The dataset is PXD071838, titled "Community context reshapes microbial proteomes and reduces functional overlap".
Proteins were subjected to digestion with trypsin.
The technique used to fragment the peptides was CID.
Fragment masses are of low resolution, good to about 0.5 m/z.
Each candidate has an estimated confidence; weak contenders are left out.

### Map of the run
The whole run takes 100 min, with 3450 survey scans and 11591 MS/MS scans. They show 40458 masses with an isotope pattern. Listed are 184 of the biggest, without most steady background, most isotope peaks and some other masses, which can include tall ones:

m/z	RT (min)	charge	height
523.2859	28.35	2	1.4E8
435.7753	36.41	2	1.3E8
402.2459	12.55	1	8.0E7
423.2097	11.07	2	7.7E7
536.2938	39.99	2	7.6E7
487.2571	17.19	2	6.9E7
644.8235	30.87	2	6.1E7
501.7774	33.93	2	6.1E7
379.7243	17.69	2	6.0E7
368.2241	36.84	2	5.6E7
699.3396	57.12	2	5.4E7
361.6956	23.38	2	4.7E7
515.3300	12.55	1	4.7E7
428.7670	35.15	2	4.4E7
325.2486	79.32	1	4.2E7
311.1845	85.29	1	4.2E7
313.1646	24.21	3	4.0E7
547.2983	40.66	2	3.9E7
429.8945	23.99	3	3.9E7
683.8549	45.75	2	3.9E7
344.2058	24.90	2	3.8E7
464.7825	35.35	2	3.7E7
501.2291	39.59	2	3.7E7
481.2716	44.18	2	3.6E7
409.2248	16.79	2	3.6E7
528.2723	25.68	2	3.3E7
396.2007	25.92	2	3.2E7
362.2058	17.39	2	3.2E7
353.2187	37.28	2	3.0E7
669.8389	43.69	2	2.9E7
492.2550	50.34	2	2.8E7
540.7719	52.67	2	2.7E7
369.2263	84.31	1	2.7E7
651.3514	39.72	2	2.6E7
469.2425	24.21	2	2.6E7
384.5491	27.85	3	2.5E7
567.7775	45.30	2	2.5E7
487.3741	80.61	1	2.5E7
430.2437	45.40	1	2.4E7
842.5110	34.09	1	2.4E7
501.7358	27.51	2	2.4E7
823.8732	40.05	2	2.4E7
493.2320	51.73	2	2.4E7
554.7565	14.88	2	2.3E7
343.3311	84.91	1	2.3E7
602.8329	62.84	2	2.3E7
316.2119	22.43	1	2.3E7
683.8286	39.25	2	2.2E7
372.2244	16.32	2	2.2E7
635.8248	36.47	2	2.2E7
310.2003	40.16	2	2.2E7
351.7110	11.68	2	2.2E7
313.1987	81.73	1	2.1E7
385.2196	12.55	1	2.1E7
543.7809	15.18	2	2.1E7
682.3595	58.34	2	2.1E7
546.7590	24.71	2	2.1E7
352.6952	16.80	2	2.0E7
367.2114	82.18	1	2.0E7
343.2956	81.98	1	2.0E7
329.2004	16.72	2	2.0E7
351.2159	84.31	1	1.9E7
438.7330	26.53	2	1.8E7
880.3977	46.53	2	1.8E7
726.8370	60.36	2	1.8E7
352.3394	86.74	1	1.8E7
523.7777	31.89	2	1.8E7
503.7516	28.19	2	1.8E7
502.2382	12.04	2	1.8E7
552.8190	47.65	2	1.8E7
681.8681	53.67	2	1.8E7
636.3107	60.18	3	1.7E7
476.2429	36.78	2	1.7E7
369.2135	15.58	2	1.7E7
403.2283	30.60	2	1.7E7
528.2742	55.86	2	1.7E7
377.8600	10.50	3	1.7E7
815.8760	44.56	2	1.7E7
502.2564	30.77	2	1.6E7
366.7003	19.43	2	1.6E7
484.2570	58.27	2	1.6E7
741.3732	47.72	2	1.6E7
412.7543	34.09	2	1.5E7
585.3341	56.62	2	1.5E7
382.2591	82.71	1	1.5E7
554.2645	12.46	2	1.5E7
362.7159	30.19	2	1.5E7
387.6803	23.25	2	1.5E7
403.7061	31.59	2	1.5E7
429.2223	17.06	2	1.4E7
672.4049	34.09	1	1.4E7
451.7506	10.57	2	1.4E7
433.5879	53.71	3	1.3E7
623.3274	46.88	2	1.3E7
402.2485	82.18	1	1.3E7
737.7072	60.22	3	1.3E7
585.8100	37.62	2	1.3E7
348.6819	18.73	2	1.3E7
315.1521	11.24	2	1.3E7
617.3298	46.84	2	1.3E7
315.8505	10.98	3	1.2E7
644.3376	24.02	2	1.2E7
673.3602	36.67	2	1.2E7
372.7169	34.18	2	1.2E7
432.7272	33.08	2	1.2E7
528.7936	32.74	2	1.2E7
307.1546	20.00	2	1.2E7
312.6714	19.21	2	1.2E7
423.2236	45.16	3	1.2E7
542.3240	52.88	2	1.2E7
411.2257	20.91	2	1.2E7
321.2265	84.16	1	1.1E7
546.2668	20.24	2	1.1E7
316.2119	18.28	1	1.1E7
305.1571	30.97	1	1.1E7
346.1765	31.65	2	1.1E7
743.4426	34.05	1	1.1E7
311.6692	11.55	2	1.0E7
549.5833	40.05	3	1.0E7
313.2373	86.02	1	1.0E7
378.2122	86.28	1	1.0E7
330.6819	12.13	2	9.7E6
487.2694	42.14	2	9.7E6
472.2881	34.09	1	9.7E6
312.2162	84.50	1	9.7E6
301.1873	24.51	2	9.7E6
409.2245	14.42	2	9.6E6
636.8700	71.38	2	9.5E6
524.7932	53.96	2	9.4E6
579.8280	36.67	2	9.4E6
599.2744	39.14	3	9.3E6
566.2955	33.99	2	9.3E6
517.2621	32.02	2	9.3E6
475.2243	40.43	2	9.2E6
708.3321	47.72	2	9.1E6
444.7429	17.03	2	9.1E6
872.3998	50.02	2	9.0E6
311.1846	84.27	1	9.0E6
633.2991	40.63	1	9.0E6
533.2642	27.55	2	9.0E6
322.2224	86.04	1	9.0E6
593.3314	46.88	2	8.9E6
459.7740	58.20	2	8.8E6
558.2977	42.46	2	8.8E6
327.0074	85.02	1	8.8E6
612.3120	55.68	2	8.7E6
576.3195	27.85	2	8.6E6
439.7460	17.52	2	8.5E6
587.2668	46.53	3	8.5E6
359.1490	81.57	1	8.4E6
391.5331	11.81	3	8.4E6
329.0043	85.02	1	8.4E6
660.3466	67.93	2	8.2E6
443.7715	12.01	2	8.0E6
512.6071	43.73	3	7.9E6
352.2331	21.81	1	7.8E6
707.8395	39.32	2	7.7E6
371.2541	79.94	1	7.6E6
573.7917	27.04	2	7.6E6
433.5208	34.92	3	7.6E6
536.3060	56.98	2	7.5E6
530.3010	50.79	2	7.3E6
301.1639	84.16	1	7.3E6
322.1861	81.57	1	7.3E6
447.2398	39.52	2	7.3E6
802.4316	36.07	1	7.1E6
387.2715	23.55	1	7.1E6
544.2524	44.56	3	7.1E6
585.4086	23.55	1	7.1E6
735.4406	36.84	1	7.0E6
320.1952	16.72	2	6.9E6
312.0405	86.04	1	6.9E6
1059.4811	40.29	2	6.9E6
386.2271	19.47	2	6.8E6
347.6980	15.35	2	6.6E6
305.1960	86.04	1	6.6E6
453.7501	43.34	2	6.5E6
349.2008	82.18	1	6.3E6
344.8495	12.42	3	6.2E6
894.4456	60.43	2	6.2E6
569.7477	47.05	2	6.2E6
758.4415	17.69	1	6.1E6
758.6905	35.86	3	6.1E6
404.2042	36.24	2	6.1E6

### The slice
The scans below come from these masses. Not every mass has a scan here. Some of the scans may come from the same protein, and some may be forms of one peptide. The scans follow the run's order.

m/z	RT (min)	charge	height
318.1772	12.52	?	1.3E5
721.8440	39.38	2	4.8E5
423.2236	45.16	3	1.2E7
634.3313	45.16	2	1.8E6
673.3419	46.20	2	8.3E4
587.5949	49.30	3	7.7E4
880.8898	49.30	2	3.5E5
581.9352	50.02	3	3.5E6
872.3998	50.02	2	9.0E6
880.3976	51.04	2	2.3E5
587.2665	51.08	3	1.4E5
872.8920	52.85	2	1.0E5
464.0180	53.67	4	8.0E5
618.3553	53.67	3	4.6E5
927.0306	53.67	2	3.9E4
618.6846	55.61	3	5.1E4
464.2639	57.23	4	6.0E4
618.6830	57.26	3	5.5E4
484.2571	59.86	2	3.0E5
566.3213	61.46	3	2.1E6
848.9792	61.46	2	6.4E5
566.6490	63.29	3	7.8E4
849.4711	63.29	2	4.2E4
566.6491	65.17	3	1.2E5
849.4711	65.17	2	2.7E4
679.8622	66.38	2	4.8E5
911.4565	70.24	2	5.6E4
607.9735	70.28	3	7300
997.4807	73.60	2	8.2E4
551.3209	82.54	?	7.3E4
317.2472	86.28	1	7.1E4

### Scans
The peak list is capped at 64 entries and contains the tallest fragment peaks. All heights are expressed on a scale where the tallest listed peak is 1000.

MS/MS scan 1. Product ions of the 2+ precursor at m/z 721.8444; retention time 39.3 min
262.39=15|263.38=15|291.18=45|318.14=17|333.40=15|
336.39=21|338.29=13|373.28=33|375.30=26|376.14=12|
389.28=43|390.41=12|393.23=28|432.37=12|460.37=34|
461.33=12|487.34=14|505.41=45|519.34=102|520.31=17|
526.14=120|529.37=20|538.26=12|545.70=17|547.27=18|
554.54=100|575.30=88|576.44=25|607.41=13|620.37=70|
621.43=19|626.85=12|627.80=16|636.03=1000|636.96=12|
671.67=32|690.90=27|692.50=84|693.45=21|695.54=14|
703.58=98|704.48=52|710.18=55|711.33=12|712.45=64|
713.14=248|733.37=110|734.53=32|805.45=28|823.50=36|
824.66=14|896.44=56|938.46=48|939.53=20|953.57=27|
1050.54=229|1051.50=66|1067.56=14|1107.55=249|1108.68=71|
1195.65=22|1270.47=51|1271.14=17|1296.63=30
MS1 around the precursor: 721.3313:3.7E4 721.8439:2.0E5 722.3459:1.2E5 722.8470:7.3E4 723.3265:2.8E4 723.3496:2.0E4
Explained peaks:
y11++: 636.03
y10: 1107.55
precursor-H2O++: 713.14
y9: 1050.54
y9++: 526.14
y6: 733.37
a6: 519.34
y10++: 554.54
y10 isotope: 1108.68
y5: 620.37
y9 isotope: 1051.50
y7: 896.44
y11: 1270.47
b9: 938.46
y4: 505.41
b8: 823.50
y6 isotope: 734.53
b12: 1296.63
b4: 393.23
b8-H2O: 805.45
y8: 953.57
b4-H2O: 375.30
b11: 1195.65
b9 isotope: 939.53
y5 isotope: 621.43
b6: 547.27
b8 isotope: 824.66
First choice: TAYGPGYIDEQTK
Confidence: 99%
Lower-ranked matches: none

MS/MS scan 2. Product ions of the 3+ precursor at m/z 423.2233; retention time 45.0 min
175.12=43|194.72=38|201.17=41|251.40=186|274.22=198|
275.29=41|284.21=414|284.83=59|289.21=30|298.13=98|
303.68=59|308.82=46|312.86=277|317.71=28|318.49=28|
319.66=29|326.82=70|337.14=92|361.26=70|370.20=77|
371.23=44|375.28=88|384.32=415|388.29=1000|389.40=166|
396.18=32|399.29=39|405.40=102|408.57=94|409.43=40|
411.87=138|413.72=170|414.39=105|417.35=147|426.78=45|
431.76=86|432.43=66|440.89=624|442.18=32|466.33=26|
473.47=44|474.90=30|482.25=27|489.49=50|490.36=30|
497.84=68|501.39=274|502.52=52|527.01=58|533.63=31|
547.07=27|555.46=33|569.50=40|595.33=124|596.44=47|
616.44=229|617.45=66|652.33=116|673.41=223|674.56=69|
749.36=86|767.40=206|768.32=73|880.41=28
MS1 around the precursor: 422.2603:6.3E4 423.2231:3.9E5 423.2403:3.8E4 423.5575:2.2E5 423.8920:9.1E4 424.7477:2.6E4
Explained peaks:
y3: 388.29
b8++: 440.89
b7++: 384.32
y4: 501.39
y5: 616.44
y6: 673.41
b7: 767.40
y2: 274.22
y4++: 251.40
y3 isotope: 389.40
precursor-H2O+++: 417.35
b5: 595.33
b6: 652.33
b5++: 298.13
y6++: 337.14
b7-H2O++: 375.28
b8-H2O++: 431.76
b7-H2O: 749.36
b7 isotope: 768.32
b6++: 326.82
y6 isotope: 674.56
b9++: 497.84
y5 isotope: 617.45
y4 isotope: 502.52
b5 isotope: 596.44
y5++: 308.82
y1: 175.12
y9++: 555.46
b8: 880.41
b4: 482.25
First choice: GTHWIGDINVR
Confidence: 99%
Lower-ranked matches: none

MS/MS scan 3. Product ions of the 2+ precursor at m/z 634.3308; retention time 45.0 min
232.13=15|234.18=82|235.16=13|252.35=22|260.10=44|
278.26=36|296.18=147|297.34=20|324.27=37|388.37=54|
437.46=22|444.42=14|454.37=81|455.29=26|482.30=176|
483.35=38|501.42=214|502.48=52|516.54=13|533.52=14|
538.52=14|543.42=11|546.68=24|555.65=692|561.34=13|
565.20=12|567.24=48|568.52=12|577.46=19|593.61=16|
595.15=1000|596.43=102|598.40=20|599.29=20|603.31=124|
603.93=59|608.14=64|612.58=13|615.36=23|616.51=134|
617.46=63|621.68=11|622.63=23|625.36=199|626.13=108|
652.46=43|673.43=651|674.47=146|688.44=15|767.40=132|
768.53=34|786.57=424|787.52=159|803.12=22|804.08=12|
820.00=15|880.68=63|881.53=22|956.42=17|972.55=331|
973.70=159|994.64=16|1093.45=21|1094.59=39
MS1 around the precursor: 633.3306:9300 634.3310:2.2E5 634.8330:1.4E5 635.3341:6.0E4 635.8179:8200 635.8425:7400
The same neutral mass as scan 2, at another charge and at about the same time. Recurring here: scan 2's b4, b6, b7, y3, y4, y5, y6 and y9++.
Explained peaks:
y9++: 555.65
y6: 673.43
y7: 786.57
y8: 972.55
y4: 501.42
precursor-H2O++: 625.36
b4: 482.30
y7 isotope: 787.52
y8 isotope: 973.70
b3: 296.18
y6 isotope: 674.47
y5: 616.51
b7: 767.40
a4: 454.37
y5 isotope: 617.46
y3: 388.37
y4 isotope: 502.48
b6: 652.46
b3-H2O: 278.26
y5-H2O: 598.40
First choice: GTHWIGDINVR
Confidence: 99%
Lower-ranked matches: none

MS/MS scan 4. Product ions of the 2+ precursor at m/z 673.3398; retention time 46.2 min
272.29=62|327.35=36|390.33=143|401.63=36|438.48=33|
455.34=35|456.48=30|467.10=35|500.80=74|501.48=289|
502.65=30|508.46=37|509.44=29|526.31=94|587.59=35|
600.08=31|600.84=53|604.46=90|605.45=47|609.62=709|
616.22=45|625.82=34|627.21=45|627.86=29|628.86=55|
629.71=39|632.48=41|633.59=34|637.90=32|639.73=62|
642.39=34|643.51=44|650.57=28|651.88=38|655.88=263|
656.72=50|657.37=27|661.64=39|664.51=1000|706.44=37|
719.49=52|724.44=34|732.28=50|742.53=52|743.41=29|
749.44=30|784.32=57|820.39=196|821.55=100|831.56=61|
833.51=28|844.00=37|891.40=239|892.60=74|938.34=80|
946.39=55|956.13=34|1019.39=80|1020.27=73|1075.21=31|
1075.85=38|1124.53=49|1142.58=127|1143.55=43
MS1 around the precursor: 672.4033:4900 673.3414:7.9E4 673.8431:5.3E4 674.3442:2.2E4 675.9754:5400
Explained peaks:
precursor-H2O++: 664.51
y11++: 609.62
y9-H2O++: 501.48
y8: 891.40
y7: 820.39
y3: 390.33
b11: 1142.58
y7 isotope: 821.55
b6: 526.31
y5: 604.46
b8: 742.53
y6: 719.49
b11-H2O: 1124.53
y5 isotope: 605.45
b7: 627.21
b11 isotope: 1143.55
b4: 327.35
b5: 455.34
b8-H2O: 724.44
b8 isotope: 743.41
First choice: AGPTQATDTLWGK
Confidence: 99%
Lower-ranked matches: none

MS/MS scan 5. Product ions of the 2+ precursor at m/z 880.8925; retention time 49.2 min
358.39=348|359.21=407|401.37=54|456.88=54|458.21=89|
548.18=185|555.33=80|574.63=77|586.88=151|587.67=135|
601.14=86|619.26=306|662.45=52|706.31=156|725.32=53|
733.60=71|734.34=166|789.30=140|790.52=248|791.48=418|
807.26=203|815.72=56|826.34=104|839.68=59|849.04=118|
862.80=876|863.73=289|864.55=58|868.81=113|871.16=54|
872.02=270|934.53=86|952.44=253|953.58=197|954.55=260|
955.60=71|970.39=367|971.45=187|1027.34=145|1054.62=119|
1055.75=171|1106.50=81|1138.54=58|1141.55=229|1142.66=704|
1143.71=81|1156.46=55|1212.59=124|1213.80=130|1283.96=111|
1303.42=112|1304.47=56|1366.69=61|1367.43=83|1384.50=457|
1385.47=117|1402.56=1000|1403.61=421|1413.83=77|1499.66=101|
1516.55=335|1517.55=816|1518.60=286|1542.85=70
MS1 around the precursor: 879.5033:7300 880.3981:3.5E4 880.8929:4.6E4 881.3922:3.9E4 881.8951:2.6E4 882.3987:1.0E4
Explained peaks:
b13: 1402.56
b14: 1517.55
y10: 1142.66
b13-H2O: 1384.50
b13 isotope: 1403.61
y7: 791.48
y3: 359.21
b9: 970.39
b6: 619.26
b14 isotope: 1518.60
precursor-H2O++: 872.02
y8: 954.55
b9-H2O: 952.44
b8: 807.26
b9-H2O isotope: 953.58
b9 isotope: 971.45
b5: 548.18
y9: 1055.75
y6: 734.34
b7: 706.31
b10: 1027.34
b8-H2O: 789.30
y11: 1213.80
b13-H2O isotope: 1385.47
b12: 1303.42
b14-H2O: 1499.66
y4: 458.21
b6-H2O: 601.14
y10 isotope: 1143.71
y13: 1413.83
y8 isotope: 955.60
y14: 1542.85
b12 isotope: 1304.47
b11-H2O: 1156.46
First choice: M[Oxidation]AEEAASTYGFEVN[Deamidated]PK
Confidence: 95%
Lower-ranked matches: none

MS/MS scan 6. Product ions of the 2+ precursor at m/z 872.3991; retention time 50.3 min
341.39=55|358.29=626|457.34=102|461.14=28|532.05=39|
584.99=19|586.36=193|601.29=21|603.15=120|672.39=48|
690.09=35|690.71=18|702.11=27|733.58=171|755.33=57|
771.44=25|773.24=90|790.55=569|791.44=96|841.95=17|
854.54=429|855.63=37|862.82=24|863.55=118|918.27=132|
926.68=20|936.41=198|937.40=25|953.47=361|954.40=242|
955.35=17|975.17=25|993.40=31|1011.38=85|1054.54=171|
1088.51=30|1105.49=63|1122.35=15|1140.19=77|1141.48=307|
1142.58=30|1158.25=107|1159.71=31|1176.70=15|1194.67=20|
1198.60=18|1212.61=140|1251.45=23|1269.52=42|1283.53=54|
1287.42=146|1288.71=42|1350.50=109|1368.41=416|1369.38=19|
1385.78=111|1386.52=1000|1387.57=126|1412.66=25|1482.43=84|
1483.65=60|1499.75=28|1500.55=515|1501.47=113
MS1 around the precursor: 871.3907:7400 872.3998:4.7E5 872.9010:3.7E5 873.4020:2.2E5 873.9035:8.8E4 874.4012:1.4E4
Explained peaks:
b13: 1386.52
y3: 358.29
y7: 790.55
b14: 1500.55
y8: 953.47
y10: 1141.48
b9-H2O or y8-NH3: 936.41
y5: 586.36
y6: 733.58
y9: 1054.54
b12: 1287.42
y11: 1212.61
b13 isotope: 1387.57
b6: 603.15
precursor-H2O++: 863.55
b14 isotope: 1501.47
b11: 1158.25
y4: 457.34
b8-H2O: 773.24
b10: 1011.38
y12: 1283.53
b7-H2O: 672.39
b12-H2O: 1269.52
b5: 532.05
b10-H2O: 993.40
y10 isotope: 1142.58
b4: 461.14
y14++: 771.44
y13: 1412.66
y11-H2O: 1194.67
First choice: MAEEAASTYGFEVNPK
Confidence: 99%
Lower-ranked matches: none

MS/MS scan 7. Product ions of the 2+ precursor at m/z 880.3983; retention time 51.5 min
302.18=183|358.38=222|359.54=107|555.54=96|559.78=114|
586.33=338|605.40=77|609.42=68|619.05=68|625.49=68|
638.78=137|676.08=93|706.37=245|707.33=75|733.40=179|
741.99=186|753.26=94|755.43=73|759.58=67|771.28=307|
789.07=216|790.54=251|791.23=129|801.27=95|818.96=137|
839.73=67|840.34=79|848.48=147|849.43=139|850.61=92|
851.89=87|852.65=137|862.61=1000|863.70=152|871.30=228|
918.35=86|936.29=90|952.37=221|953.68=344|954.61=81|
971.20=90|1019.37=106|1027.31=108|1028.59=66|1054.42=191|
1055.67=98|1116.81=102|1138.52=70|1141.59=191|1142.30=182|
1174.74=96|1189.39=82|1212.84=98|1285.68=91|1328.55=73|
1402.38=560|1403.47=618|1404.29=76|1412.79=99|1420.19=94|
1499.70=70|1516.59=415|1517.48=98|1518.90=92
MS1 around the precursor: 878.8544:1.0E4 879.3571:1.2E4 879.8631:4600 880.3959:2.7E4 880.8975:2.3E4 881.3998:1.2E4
Compared with scan 5, the neutral mass is about 0.99 Da lighter. The peaks in common include that scan's b6, b7, b10 and b13.
Explained peaks:
b13: 1402.38
b14: 1516.59
y8: 953.68
y5: 586.33
y14++: 771.28
y7: 790.54
b7: 706.37
precursor-H2O++: 871.30
y3: 358.38
b9-H2O: 952.37
y9: 1054.42
y10: 1141.59
y6: 733.40
b10: 1027.31
y13: 1412.79
y11: 1212.84
b14 isotope: 1517.48
b11: 1174.74
y8 isotope: 954.61
b7 isotope: 707.33
b14-NH3: 1499.70
b6: 619.05
First choice: M[Oxidation]AEEAASTYGFEVNPK
Confidence: 99%
Lower-ranked matches: none

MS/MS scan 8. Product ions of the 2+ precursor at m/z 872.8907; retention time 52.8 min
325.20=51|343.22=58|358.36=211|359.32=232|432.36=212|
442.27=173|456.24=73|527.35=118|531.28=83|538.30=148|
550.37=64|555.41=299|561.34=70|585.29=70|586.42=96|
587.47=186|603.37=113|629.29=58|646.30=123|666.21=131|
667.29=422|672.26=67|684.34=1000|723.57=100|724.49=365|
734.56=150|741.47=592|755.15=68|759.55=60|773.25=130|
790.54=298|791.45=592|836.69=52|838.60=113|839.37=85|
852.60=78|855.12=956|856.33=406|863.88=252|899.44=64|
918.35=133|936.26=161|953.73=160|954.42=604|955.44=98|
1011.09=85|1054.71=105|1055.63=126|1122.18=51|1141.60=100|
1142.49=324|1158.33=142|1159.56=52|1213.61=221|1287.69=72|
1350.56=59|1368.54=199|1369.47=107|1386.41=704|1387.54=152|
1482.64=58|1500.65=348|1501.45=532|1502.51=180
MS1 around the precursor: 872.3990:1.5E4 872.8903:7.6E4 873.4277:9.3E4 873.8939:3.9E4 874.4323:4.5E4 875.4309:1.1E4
Compared with scan 6, the neutral mass is about 0.98 Da heavier. The peaks in common include scan 6's b6, b11, b12 and b13.
Explained peaks:
b13: 1386.41
y8 or b9: 954.42
y7 or b8: 791.45
b14: 1501.45
y10: 1142.49
precursor-H2O++: 863.88
y3: 359.32
y11: 1213.61
b13-H2O: 1368.54
y5: 587.47
b14 isotope: 1502.51
b9-H2O: 936.26
b13 isotope: 1387.54
y6: 734.56
b11: 1158.33
b8-H2O: 773.25
y9: 1055.63
b6: 603.37
b13-H2O isotope: 1369.47
b12: 1287.69
b6-H2O: 585.29
b7-H2O: 672.26
First choice: MAEEAASTYGFEVN[Deamidated]PK
Confidence: 80%
Lower-ranked matches: none of these (20%)

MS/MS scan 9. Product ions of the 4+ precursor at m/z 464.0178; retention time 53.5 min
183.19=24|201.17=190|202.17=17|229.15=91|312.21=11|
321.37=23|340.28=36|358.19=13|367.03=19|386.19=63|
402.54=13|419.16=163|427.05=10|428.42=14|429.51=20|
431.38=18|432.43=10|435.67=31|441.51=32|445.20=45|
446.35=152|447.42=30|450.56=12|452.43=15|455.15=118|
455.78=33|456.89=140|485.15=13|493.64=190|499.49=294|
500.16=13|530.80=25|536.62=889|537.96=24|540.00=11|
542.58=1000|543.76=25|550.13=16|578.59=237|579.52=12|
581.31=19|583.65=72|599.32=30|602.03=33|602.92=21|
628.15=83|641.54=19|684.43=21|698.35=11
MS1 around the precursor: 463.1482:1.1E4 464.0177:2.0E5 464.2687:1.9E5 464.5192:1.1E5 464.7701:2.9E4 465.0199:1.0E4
Explained peaks:
y14+++: 542.58
y14-H2O+++: 536.62
y10++: 578.59
y8++ or y13-H2O+++: 493.64
a2: 201.17
y11+++: 419.16
y12+++: 456.89
b2: 229.15
y11++: 628.15
b3-H2O: 340.28
b5: 599.32
y5++: 321.37
y12++: 684.43
First choice: DLEQIVGLQTDKPLKR
Confidence: 99%
Lower-ranked matches: none

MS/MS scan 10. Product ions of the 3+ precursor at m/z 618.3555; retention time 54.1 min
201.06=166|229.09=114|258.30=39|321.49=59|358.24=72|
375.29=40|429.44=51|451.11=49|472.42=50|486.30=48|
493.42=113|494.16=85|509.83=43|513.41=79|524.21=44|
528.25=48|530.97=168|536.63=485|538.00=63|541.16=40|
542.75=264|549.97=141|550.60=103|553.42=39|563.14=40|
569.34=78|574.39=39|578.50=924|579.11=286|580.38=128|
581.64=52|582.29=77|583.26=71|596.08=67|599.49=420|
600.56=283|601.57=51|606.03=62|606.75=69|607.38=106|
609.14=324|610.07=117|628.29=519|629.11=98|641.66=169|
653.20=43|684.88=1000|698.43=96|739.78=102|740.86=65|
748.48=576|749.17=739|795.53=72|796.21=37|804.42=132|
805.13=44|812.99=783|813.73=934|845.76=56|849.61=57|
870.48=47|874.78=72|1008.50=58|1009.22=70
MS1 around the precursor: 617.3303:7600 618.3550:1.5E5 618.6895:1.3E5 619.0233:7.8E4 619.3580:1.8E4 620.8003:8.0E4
The same neutral mass as scan 9, in a different charge state. Recurring here: that scan's b2, b5, y10++, y11++, y12++ and y14+++.
Explained peaks:
y12++: 684.88
y10++: 578.50
y14++: 812.99
y13++: 748.48
y11++: 628.29
b5: 599.49
y14+++: 542.75
y5: 641.66
y15+++: 580.38
b2: 229.09
y8++: 493.42
y13-H2O++ or y6-NH3: 739.78
b6: 698.43
y4: 513.41
b3: 358.24
b4: 486.30
First choice: DLEQIVGLQTDKPLKR
Confidence: 99%
Lower-ranked matches: none

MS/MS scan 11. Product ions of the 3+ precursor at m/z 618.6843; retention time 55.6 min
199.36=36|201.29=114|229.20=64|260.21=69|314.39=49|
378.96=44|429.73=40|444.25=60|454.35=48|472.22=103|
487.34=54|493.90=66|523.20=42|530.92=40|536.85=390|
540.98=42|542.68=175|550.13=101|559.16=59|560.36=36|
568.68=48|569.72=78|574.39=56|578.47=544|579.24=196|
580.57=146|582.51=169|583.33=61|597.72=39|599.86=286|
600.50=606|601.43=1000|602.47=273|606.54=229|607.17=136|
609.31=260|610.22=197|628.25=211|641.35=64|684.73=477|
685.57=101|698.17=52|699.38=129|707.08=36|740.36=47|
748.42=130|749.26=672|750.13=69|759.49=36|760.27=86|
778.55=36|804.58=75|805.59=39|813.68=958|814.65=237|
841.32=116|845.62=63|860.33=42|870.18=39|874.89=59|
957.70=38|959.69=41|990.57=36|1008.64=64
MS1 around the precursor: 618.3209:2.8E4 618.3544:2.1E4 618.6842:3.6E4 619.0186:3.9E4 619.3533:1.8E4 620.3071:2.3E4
Relative to scan 10, this peptide measures about 0.99 Da heavier. Shared peaks include that scan's b2, y5, y10++, y11++, y12++, y14+++ and y15+++.
Explained peaks:
y14++: 813.68
y13++: 749.26
b5: 600.50
y10++: 578.47
y12++: 684.73
y11++: 628.25
y14+++: 542.68
y15+++: 580.57
b11++: 607.17
b6: 699.38
a2: 201.29
y9++ or b10++: 550.13
y5: 641.35
b2: 229.20
b4: 487.34
y15++: 870.18
First choice: DLEQ[Deamidated]IVGLQTDKPLKR
Confidence: 90%
Lower-ranked matches: none

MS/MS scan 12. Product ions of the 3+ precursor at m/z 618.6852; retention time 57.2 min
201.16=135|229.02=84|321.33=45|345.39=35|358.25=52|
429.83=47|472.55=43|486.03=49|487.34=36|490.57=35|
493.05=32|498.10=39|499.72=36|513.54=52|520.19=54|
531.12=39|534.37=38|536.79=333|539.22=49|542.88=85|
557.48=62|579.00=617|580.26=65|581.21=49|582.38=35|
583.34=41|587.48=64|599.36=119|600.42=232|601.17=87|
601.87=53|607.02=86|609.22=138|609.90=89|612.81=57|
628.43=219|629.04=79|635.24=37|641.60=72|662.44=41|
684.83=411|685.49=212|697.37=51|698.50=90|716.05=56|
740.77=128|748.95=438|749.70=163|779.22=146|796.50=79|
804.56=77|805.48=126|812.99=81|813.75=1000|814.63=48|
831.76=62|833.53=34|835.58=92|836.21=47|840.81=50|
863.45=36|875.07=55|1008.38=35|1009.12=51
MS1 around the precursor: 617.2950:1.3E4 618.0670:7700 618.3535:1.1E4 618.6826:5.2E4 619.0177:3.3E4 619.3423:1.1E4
The same precursor as scan 11, but 2 min later. A modification may sit on another residue here, which would move the fragments between the two sites. Shared peaks include scan 11's b2, y5, y11++, y12++, y13++, y14++ and y14+++.
Explained peaks:
y14++: 813.75
y10++: 579.00
y13++: 748.95
y12++: 684.83
y14-H2O+++: 536.79
y11++: 628.43
a2: 201.16
b5: 599.36
b6: 698.50
y14+++: 542.88
b2: 229.02
y5: 641.60
b3: 358.25
y4: 513.54
First choice: DLEQIVGLQ[Deamidated]TDKPLKR
Confidence: 70%
Lower-ranked matches: none of these (30%)

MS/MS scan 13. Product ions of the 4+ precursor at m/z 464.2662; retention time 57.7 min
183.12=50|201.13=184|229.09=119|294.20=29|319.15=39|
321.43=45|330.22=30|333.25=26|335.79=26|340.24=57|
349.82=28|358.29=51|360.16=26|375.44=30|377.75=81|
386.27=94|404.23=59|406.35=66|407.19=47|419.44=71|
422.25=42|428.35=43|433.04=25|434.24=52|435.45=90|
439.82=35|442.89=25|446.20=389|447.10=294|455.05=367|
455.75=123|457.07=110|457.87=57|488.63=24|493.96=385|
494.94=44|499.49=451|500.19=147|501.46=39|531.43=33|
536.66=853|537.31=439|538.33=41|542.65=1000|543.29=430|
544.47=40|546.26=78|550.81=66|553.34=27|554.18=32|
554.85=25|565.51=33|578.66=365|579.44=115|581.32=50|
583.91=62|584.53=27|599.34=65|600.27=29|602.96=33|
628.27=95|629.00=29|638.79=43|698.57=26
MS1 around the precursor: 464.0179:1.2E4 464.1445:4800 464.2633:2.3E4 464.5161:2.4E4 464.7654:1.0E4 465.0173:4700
The same neutral mass as scan 11, at another charge, but 2 min later. A modification may sit on another residue here, which would move the fragments between the two sites. Shared peaks include that scan's b2, y10++, y11++ and y14+++.
Explained peaks:
y14+++: 542.65
b9++: 499.49
y8++: 493.96
y10++: 578.66
a2: 201.13
b2: 229.09
y12+++: 457.07
y11++: 628.27
y10+++: 386.27
b5: 599.34
b3: 358.29
b5 isotope: 600.27
First choice: DLEQIVGLQ[Deamidated]TDKPLKR
Confidence: 80%
Lower-ranked matches: DLEQIVGLQTDKPLKR as its M+1 isotope (10%)

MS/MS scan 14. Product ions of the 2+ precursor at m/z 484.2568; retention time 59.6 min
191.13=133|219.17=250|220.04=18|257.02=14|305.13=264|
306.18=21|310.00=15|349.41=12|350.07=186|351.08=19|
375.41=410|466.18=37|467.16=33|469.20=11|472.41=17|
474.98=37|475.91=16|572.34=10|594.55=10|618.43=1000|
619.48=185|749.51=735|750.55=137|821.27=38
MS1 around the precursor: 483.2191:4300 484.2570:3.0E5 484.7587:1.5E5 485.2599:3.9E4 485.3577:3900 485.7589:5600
Explained peaks:
y6: 618.43
y7: 749.51
y7++: 375.41
b2: 219.17
b3: 350.07
y6 isotope: 619.48
y7 isotope: 750.55
a2: 191.13
b8: 821.27
b3 isotope: 351.08
First choice: AFMPFGGIK
Confidence: 99%
Lower-ranked matches: none

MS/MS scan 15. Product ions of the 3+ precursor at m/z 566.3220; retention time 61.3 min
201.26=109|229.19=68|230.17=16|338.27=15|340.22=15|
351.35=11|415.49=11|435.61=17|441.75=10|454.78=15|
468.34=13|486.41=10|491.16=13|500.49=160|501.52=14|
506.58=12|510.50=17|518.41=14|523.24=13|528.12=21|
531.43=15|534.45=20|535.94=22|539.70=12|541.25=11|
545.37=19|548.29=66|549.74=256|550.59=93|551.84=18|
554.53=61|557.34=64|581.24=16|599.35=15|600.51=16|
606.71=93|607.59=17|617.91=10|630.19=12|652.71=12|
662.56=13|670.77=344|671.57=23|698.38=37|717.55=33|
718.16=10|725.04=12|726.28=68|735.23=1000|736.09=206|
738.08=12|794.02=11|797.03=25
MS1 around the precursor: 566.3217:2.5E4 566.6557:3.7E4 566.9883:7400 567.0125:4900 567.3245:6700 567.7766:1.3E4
Relative to scan 10, this peptide measures about 156.10 Da lighter. Recurring here: that scan's b2 and b6. Moved by the same mass, divided by the ion's charge: that scan's y10++ to 500.49 (y9++ here), y14++ to 735.23 (y13++ here), y15+++ to 528.12 (y14+++ here).
Explained peaks:
y13++: 735.23
b12++ or y12++: 670.77
y10++ or b10++: 549.74
y9++: 500.49
a2: 201.26
y11++ or b11++: 606.71
b2: 229.19
b6: 698.38
y14+++: 528.12
First choice: DLEQIVGLQTDKPLK
Confidence: 99%
Lower-ranked matches: none

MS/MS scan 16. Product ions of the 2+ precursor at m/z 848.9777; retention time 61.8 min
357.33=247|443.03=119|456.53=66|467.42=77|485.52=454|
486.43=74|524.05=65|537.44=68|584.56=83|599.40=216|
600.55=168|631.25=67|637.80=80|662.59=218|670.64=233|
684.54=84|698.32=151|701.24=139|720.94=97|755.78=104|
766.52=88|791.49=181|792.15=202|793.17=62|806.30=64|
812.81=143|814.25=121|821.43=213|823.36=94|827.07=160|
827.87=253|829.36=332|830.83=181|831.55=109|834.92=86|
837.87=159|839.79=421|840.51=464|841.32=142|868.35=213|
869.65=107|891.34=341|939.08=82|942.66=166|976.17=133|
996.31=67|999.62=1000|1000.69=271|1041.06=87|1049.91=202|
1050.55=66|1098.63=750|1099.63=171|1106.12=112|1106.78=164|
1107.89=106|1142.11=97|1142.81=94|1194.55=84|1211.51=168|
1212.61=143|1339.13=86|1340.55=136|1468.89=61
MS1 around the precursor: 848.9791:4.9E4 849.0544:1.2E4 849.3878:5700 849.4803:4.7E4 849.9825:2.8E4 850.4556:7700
Against scan 10, this peptide measures about 156.10 Da lighter. The peaks in common include scan 10's b5 and b6. Moved by the same mass: that scan's y4 to 357.33 (y3 here), y5 to 485.52 (y4 here).
Explained peaks:
y9: 999.62
y10: 1098.63
y4: 485.52
precursor-H2O++: 839.79
y7: 829.36
y9 isotope: 1000.69
y3: 357.33
b5: 599.40
b8: 868.35
y14++: 791.49
y10 isotope: 1099.63
y8: 942.66
b6: 698.32
y6: 701.24
y6-NH3: 684.54
y4-H2O: 467.42
y13: 1468.89
First choice: DLEQIVGLQTDKPLK
Confidence: 99%
Lower-ranked matches: none

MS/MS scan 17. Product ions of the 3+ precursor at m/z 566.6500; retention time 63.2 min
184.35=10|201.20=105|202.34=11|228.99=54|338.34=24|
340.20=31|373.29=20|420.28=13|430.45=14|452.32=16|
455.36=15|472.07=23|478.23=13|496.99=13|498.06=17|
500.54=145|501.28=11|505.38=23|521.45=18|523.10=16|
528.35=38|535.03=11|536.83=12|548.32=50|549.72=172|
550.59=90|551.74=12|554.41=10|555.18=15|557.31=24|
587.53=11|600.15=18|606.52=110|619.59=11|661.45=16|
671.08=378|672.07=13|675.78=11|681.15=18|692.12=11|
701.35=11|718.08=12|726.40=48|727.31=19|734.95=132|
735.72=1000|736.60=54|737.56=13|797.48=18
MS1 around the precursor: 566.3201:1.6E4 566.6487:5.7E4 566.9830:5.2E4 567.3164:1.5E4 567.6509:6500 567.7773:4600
Compared with scan 15, the neutral mass is about 0.98 Da heavier. Shared peaks include that scan's b2, y9++, y13++ and y14+++.
Explained peaks:
y13++: 735.72
y12++: 671.08
y10++ or b10++: 549.72
y9++: 500.54
y11++: 606.52
a2: 201.20
b2: 228.99
y13-H2O++: 726.40
y14+++: 528.35
y8++: 472.07
First choice: DLEQ[Deamidated]IVGLQTDKPLK
Confidence: 65%
Lower-ranked matches: DLEQIVGLQ[Deamidated]TDKPLK (25%)

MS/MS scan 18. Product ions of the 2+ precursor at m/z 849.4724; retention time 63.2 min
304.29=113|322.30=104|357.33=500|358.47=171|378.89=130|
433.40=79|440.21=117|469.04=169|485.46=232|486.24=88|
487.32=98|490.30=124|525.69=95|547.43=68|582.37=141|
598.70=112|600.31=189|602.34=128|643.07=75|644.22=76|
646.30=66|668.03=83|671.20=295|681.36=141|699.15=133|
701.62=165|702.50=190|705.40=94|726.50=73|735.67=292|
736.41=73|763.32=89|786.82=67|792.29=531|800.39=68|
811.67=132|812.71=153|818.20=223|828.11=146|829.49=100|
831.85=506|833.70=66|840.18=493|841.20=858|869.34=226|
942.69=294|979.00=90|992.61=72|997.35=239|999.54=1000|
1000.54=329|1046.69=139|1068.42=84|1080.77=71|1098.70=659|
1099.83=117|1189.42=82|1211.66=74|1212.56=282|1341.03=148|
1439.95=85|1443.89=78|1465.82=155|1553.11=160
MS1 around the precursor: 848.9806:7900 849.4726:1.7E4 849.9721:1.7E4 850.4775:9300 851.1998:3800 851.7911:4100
Compared with scan 16, the neutral mass is about 0.99 Da heavier. The peaks in common include scan 16's y3, y4, y6, y7, y8, y9 and y10.
Explained peaks:
y9: 999.54
y10: 1098.70
y14++: 792.29
y3: 357.33
precursor-H2O++: 840.18
y9 isotope: 1000.54
y8: 942.69
y13++: 735.67
y4: 485.46
b8: 869.34
b5 or y5: 600.31
y3 isotope: 358.47
y6: 701.62
y12: 1341.03
b6-H2O: 681.36
b5-H2O: 582.37
y10 isotope: 1099.83
y7: 829.49
b4: 487.32
y11: 1211.66
y13-H2O++: 726.50
First choice: DLEQ[Deamidated]IVGLQTDKPLK
Confidence: 95%
Lower-ranked matches: none

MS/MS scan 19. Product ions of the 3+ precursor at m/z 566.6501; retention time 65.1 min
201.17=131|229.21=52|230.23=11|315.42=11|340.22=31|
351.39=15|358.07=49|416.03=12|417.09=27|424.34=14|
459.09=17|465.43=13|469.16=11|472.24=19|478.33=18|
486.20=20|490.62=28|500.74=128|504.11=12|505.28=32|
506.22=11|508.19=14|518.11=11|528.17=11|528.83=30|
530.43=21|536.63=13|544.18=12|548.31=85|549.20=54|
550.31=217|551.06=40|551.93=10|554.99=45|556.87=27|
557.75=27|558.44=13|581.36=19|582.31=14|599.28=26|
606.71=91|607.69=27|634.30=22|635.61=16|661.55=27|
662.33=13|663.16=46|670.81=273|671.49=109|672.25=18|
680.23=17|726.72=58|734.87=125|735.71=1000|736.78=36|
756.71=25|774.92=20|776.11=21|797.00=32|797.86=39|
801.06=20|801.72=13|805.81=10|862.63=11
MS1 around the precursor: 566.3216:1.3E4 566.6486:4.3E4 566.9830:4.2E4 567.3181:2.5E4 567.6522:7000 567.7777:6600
Relative to scan 15, this peptide measures about 0.98 Da heavier. The peaks in common include scan 15's b2, y9++ and y13++.
Explained peaks:
y13++: 735.71
y12++: 670.81
a2: 201.17
y9++: 500.74
y11++: 606.71
b2: 229.21
b3: 358.07
b5: 599.28
First choice: DLEQIVGLQ[Deamidated]TDKPLK
Confidence: 90%
Lower-ranked matches: none

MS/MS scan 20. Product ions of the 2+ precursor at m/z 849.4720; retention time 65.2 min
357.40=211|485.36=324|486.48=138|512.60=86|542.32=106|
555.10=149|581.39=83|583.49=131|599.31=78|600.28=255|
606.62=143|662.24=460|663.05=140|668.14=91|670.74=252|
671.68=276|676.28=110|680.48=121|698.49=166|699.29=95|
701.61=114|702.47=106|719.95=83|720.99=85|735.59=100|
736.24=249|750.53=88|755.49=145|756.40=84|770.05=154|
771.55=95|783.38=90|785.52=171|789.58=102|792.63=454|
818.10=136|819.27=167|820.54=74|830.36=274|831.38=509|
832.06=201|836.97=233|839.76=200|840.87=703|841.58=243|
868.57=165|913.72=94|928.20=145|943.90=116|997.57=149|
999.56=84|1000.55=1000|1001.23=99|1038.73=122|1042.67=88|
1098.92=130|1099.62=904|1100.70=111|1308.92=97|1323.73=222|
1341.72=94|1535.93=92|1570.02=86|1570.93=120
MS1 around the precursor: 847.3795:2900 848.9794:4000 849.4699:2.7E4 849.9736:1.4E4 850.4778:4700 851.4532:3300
The same precursor as scan 18, but 2 min later. A modification may sit on another residue here, which would move the fragments between the two sites. Shared peaks include scan 18's y3, y4, y6 and y13++.
Explained peaks:
y9: 1000.55
y10: 1099.62
precursor-H2O++: 840.87
y4: 485.36
y7: 830.36
y5: 600.28
b12-H2O or y12-NH3: 1323.73
y3: 357.40
b6: 698.49
b8: 868.57
b9: 997.57
b7: 755.49
y4 isotope: 486.48
b6-H2O: 680.48
y6: 701.61
y10 isotope: 1100.70
y13++: 735.59
b6 isotope: 699.29
b12: 1341.72
b7 isotope: 756.40
b5-H2O: 581.39
b5: 599.31
First choice: DLEQIVGLQ[Deamidated]TDKPLK
Confidence: 98%
Lower-ranked matches: none

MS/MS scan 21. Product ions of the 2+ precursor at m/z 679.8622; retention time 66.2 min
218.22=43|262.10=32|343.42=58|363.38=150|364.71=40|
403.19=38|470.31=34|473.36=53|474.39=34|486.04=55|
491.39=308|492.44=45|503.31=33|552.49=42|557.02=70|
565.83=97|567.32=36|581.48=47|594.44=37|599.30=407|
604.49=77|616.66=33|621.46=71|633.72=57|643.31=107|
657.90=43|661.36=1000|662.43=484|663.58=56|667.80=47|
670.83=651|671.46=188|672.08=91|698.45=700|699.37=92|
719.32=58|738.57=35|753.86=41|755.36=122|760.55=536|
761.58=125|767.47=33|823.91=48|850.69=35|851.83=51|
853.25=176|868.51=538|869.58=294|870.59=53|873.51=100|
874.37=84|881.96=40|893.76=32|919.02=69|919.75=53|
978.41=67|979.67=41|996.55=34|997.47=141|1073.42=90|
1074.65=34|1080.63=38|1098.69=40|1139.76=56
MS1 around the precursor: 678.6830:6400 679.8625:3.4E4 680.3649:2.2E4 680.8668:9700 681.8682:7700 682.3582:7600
Against scan 16, this peptide measures about 338.23 Da lighter. Recurring here: that scan's b5, b6 and b8. Shifted by that mass: scan 16's y6 to 363.38 (y3 here), y7 to 491.39 (y4 here), y8 to 604.49 (y5 here), y9 to 661.36 (y6 here), y10 to 760.55 (y7 here).
Explained peaks:
y6: 661.36
b6: 698.45
precursor-H2O++: 670.83
b8: 868.51
y7: 760.55
y6 isotope: 662.43
b5: 599.30
y4: 491.39
b8 isotope: 869.58
y3: 363.38
y7 isotope: 761.58
b7: 755.36
y6-H2O: 643.31
y8: 873.51
y10++: 565.83
b6 isotope: 699.37
y5: 604.49
y4-H2O: 473.36
b5-H2O: 581.48
y4 isotope: 492.44
b9-NH3: 979.67
b10-NH3: 1080.63
b9: 996.55
y2: 262.10
First choice: DLEQIVGLQTDK
Confidence: 99%
Lower-ranked matches: none

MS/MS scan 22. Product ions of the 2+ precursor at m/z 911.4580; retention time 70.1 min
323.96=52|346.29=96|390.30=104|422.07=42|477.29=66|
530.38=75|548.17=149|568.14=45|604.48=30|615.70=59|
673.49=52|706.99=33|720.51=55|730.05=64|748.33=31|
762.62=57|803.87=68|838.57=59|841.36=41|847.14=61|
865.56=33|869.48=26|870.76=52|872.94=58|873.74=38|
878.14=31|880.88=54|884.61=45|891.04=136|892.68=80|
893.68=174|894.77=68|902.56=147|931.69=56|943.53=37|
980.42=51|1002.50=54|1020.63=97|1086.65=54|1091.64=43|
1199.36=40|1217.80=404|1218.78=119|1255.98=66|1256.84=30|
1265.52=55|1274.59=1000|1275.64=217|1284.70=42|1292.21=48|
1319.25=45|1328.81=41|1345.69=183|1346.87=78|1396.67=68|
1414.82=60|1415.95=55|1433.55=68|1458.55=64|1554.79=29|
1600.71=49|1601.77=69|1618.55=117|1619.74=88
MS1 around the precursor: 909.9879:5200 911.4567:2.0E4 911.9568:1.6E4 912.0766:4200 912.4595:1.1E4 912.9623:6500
Compared with scan 4, this peptide measures about 476.24 Da heavier. The peaks in common include that scan's y3 and y5. Moved by the same mass: scan 4's b11 to 1618.55 (b15 here).
Explained peaks:
y12: 1274.59
y11: 1217.80
y12 isotope: 1275.64
y13: 1345.69
b5: 548.17
precursor-H2O++: 902.56
y11 isotope: 1218.78
b15: 1618.55
y3: 390.30
b3-H2O: 346.29
b15 isotope: 1619.74
y13 isotope: 1346.87
b5-H2O: 530.38
b15-NH3: 1601.77
b4: 477.29
y14++: 730.05
y16++: 847.14
b14-H2O: 1414.82
b14-H2O isotope: 1415.95
b11-NH3: 1086.65
y13++: 673.49
b15-H2O: 1600.71
y13-NH3: 1328.81
y5: 604.48
First choice: ESFLAGPTQATDTLWGK
Confidence: 99%
Lower-ranked matches: none

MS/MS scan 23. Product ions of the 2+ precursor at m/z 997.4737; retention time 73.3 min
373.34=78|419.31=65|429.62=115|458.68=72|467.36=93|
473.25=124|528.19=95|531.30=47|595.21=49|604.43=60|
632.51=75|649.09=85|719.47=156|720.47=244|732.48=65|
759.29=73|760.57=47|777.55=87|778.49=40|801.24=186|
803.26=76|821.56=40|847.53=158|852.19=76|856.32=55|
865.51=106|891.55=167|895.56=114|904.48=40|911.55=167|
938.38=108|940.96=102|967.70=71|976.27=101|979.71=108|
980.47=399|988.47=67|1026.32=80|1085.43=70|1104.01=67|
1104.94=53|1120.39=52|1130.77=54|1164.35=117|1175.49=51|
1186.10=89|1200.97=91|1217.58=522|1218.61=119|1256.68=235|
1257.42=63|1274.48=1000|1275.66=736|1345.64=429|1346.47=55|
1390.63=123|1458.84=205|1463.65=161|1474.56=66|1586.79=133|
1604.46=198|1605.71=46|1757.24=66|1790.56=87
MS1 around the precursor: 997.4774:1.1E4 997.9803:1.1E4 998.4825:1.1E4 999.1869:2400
Relative to scan 22, this peptide measures about 172.03 Da heavier. The peaks in common include scan 22's y5, y11, y12 and y13. Shifted by that mass: scan 22's b4 to 649.09 (b6 here), b5 to 720.47 (b7 here).
Explained peaks:
y12: 1274.48
y11: 1217.58
y13: 1345.64
b7: 720.47
y12-H2O: 1256.68
y14: 1458.84
y8: 891.55
y17++: 911.55
a15: 1463.65
y6: 719.47
b16-H2O: 1586.79
b14: 1390.63
y11 isotope: 1218.61
b8: 777.55
b6: 649.09
y3-NH3: 373.34
b8-H2O: 759.29
b11-H2O: 1085.43
precursor-H2O++: 988.47
b15-NH3: 1474.56
y5: 604.43
b9-H2O: 856.32
y13 isotope: 1346.47
y15: 1605.71
b8 isotope: 778.49
First choice: GDESFLAGPTQATDTLWGK
Confidence: 99%
Lower-ranked matches: none

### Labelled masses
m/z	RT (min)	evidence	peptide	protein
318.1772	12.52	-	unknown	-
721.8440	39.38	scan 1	TAYGPGYIDEQTK	Formate acetyltransferase (A0A1M5ZWD1)
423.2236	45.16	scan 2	GTHWIGDINVR	Formate acetyltransferase (A0A1M5ZWD1)
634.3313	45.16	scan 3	GTHWIGDINVR	Formate acetyltransferase (A0A1M5ZWD1)
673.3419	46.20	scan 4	AGPTQATDTLWGK	Formate acetyltransferase (A0A1M5ZWD1)
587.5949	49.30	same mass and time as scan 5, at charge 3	M[Oxidation]AEEAASTYGFEVN[Deamidated]PK	Formate acetyltransferase (A0A1M5ZWD1)
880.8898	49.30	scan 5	M[Oxidation]AEEAASTYGFEVN[Deamidated]PK	Formate acetyltransferase (A0A1M5ZWD1)
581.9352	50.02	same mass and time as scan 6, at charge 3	MAEEAASTYGFEVNPK	Formate acetyltransferase (A0A1M5ZWD1)
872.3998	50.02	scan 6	MAEEAASTYGFEVNPK	Formate acetyltransferase (A0A1M5ZWD1)
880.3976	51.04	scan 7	M[Oxidation]AEEAASTYGFEVNPK	Formate acetyltransferase (A0A1M5ZWD1)
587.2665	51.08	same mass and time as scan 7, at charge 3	M[Oxidation]AEEAASTYGFEVNPK	Formate acetyltransferase (A0A1M5ZWD1)
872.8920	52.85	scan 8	MAEEAASTYGFEVN[Deamidated]PK (uncertain)	Formate acetyltransferase (A0A1M5ZWD1), if the peptide is right
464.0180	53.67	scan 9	DLEQIVGLQTDKPLKR	Formate acetyltransferase (A0A1M5ZWD1)
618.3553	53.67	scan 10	DLEQIVGLQTDKPLKR	Formate acetyltransferase (A0A1M5ZWD1)
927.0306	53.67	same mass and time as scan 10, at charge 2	DLEQIVGLQTDKPLKR	Formate acetyltransferase (A0A1M5ZWD1)
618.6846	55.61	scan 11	DLEQ[Deamidated]IVGLQTDKPLKR	Formate acetyltransferase (A0A1M5ZWD1)
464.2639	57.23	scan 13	DLEQIVGLQ[Deamidated]TDKPLKR (uncertain)	Formate acetyltransferase (A0A1M5ZWD1)
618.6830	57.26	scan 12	DLEQIVGLQ[Deamidated]TDKPLKR (uncertain)	Formate acetyltransferase (A0A1M5ZWD1), if the peptide is right
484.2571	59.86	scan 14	AFMPFGGIK	Formate acetyltransferase (A0A1M5ZWD1)
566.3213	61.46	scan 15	DLEQIVGLQTDKPLK	Formate acetyltransferase (A0A1M5ZWD1)
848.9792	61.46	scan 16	DLEQIVGLQTDKPLK	Formate acetyltransferase (A0A1M5ZWD1)
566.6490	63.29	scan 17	DLEQ[Deamidated]IVGLQTDKPLK (site uncertain)	Formate acetyltransferase (A0A1M5ZWD1)
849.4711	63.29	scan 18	DLEQ[Deamidated]IVGLQTDKPLK	Formate acetyltransferase (A0A1M5ZWD1)
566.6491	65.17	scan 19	DLEQIVGLQ[Deamidated]TDKPLK	Formate acetyltransferase (A0A1M5ZWD1)
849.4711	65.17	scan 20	DLEQIVGLQ[Deamidated]TDKPLK	Formate acetyltransferase (A0A1M5ZWD1)
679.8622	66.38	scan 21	DLEQIVGLQTDK	Formate acetyltransferase (A0A1M5ZWD1)
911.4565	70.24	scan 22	ESFLAGPTQATDTLWGK	Formate acetyltransferase (A0A1M5ZWD1)
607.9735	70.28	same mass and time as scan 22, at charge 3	ESFLAGPTQATDTLWGK	Formate acetyltransferase (A0A1M5ZWD1)
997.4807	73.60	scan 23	GDESFLAGPTQATDTLWGK	Formate acetyltransferase (A0A1M5ZWD1)
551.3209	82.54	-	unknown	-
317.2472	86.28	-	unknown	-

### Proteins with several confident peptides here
- Scans 1, 2, 3, 4, 5, 6, 7, 9, 10, 11, 13, 14, 15, 16, 17, 18, 19, 20, 21, 22 and 23: 10 peptides of Formate acetyltransferase (SAMN02745229_02783, A0A1M5ZWD1, Butyrivibrio fibrisolvens). These scans cover residues 20-30, 42-60 and 86-139 of its 764 residues. Scans 8 and 12 may belong here too.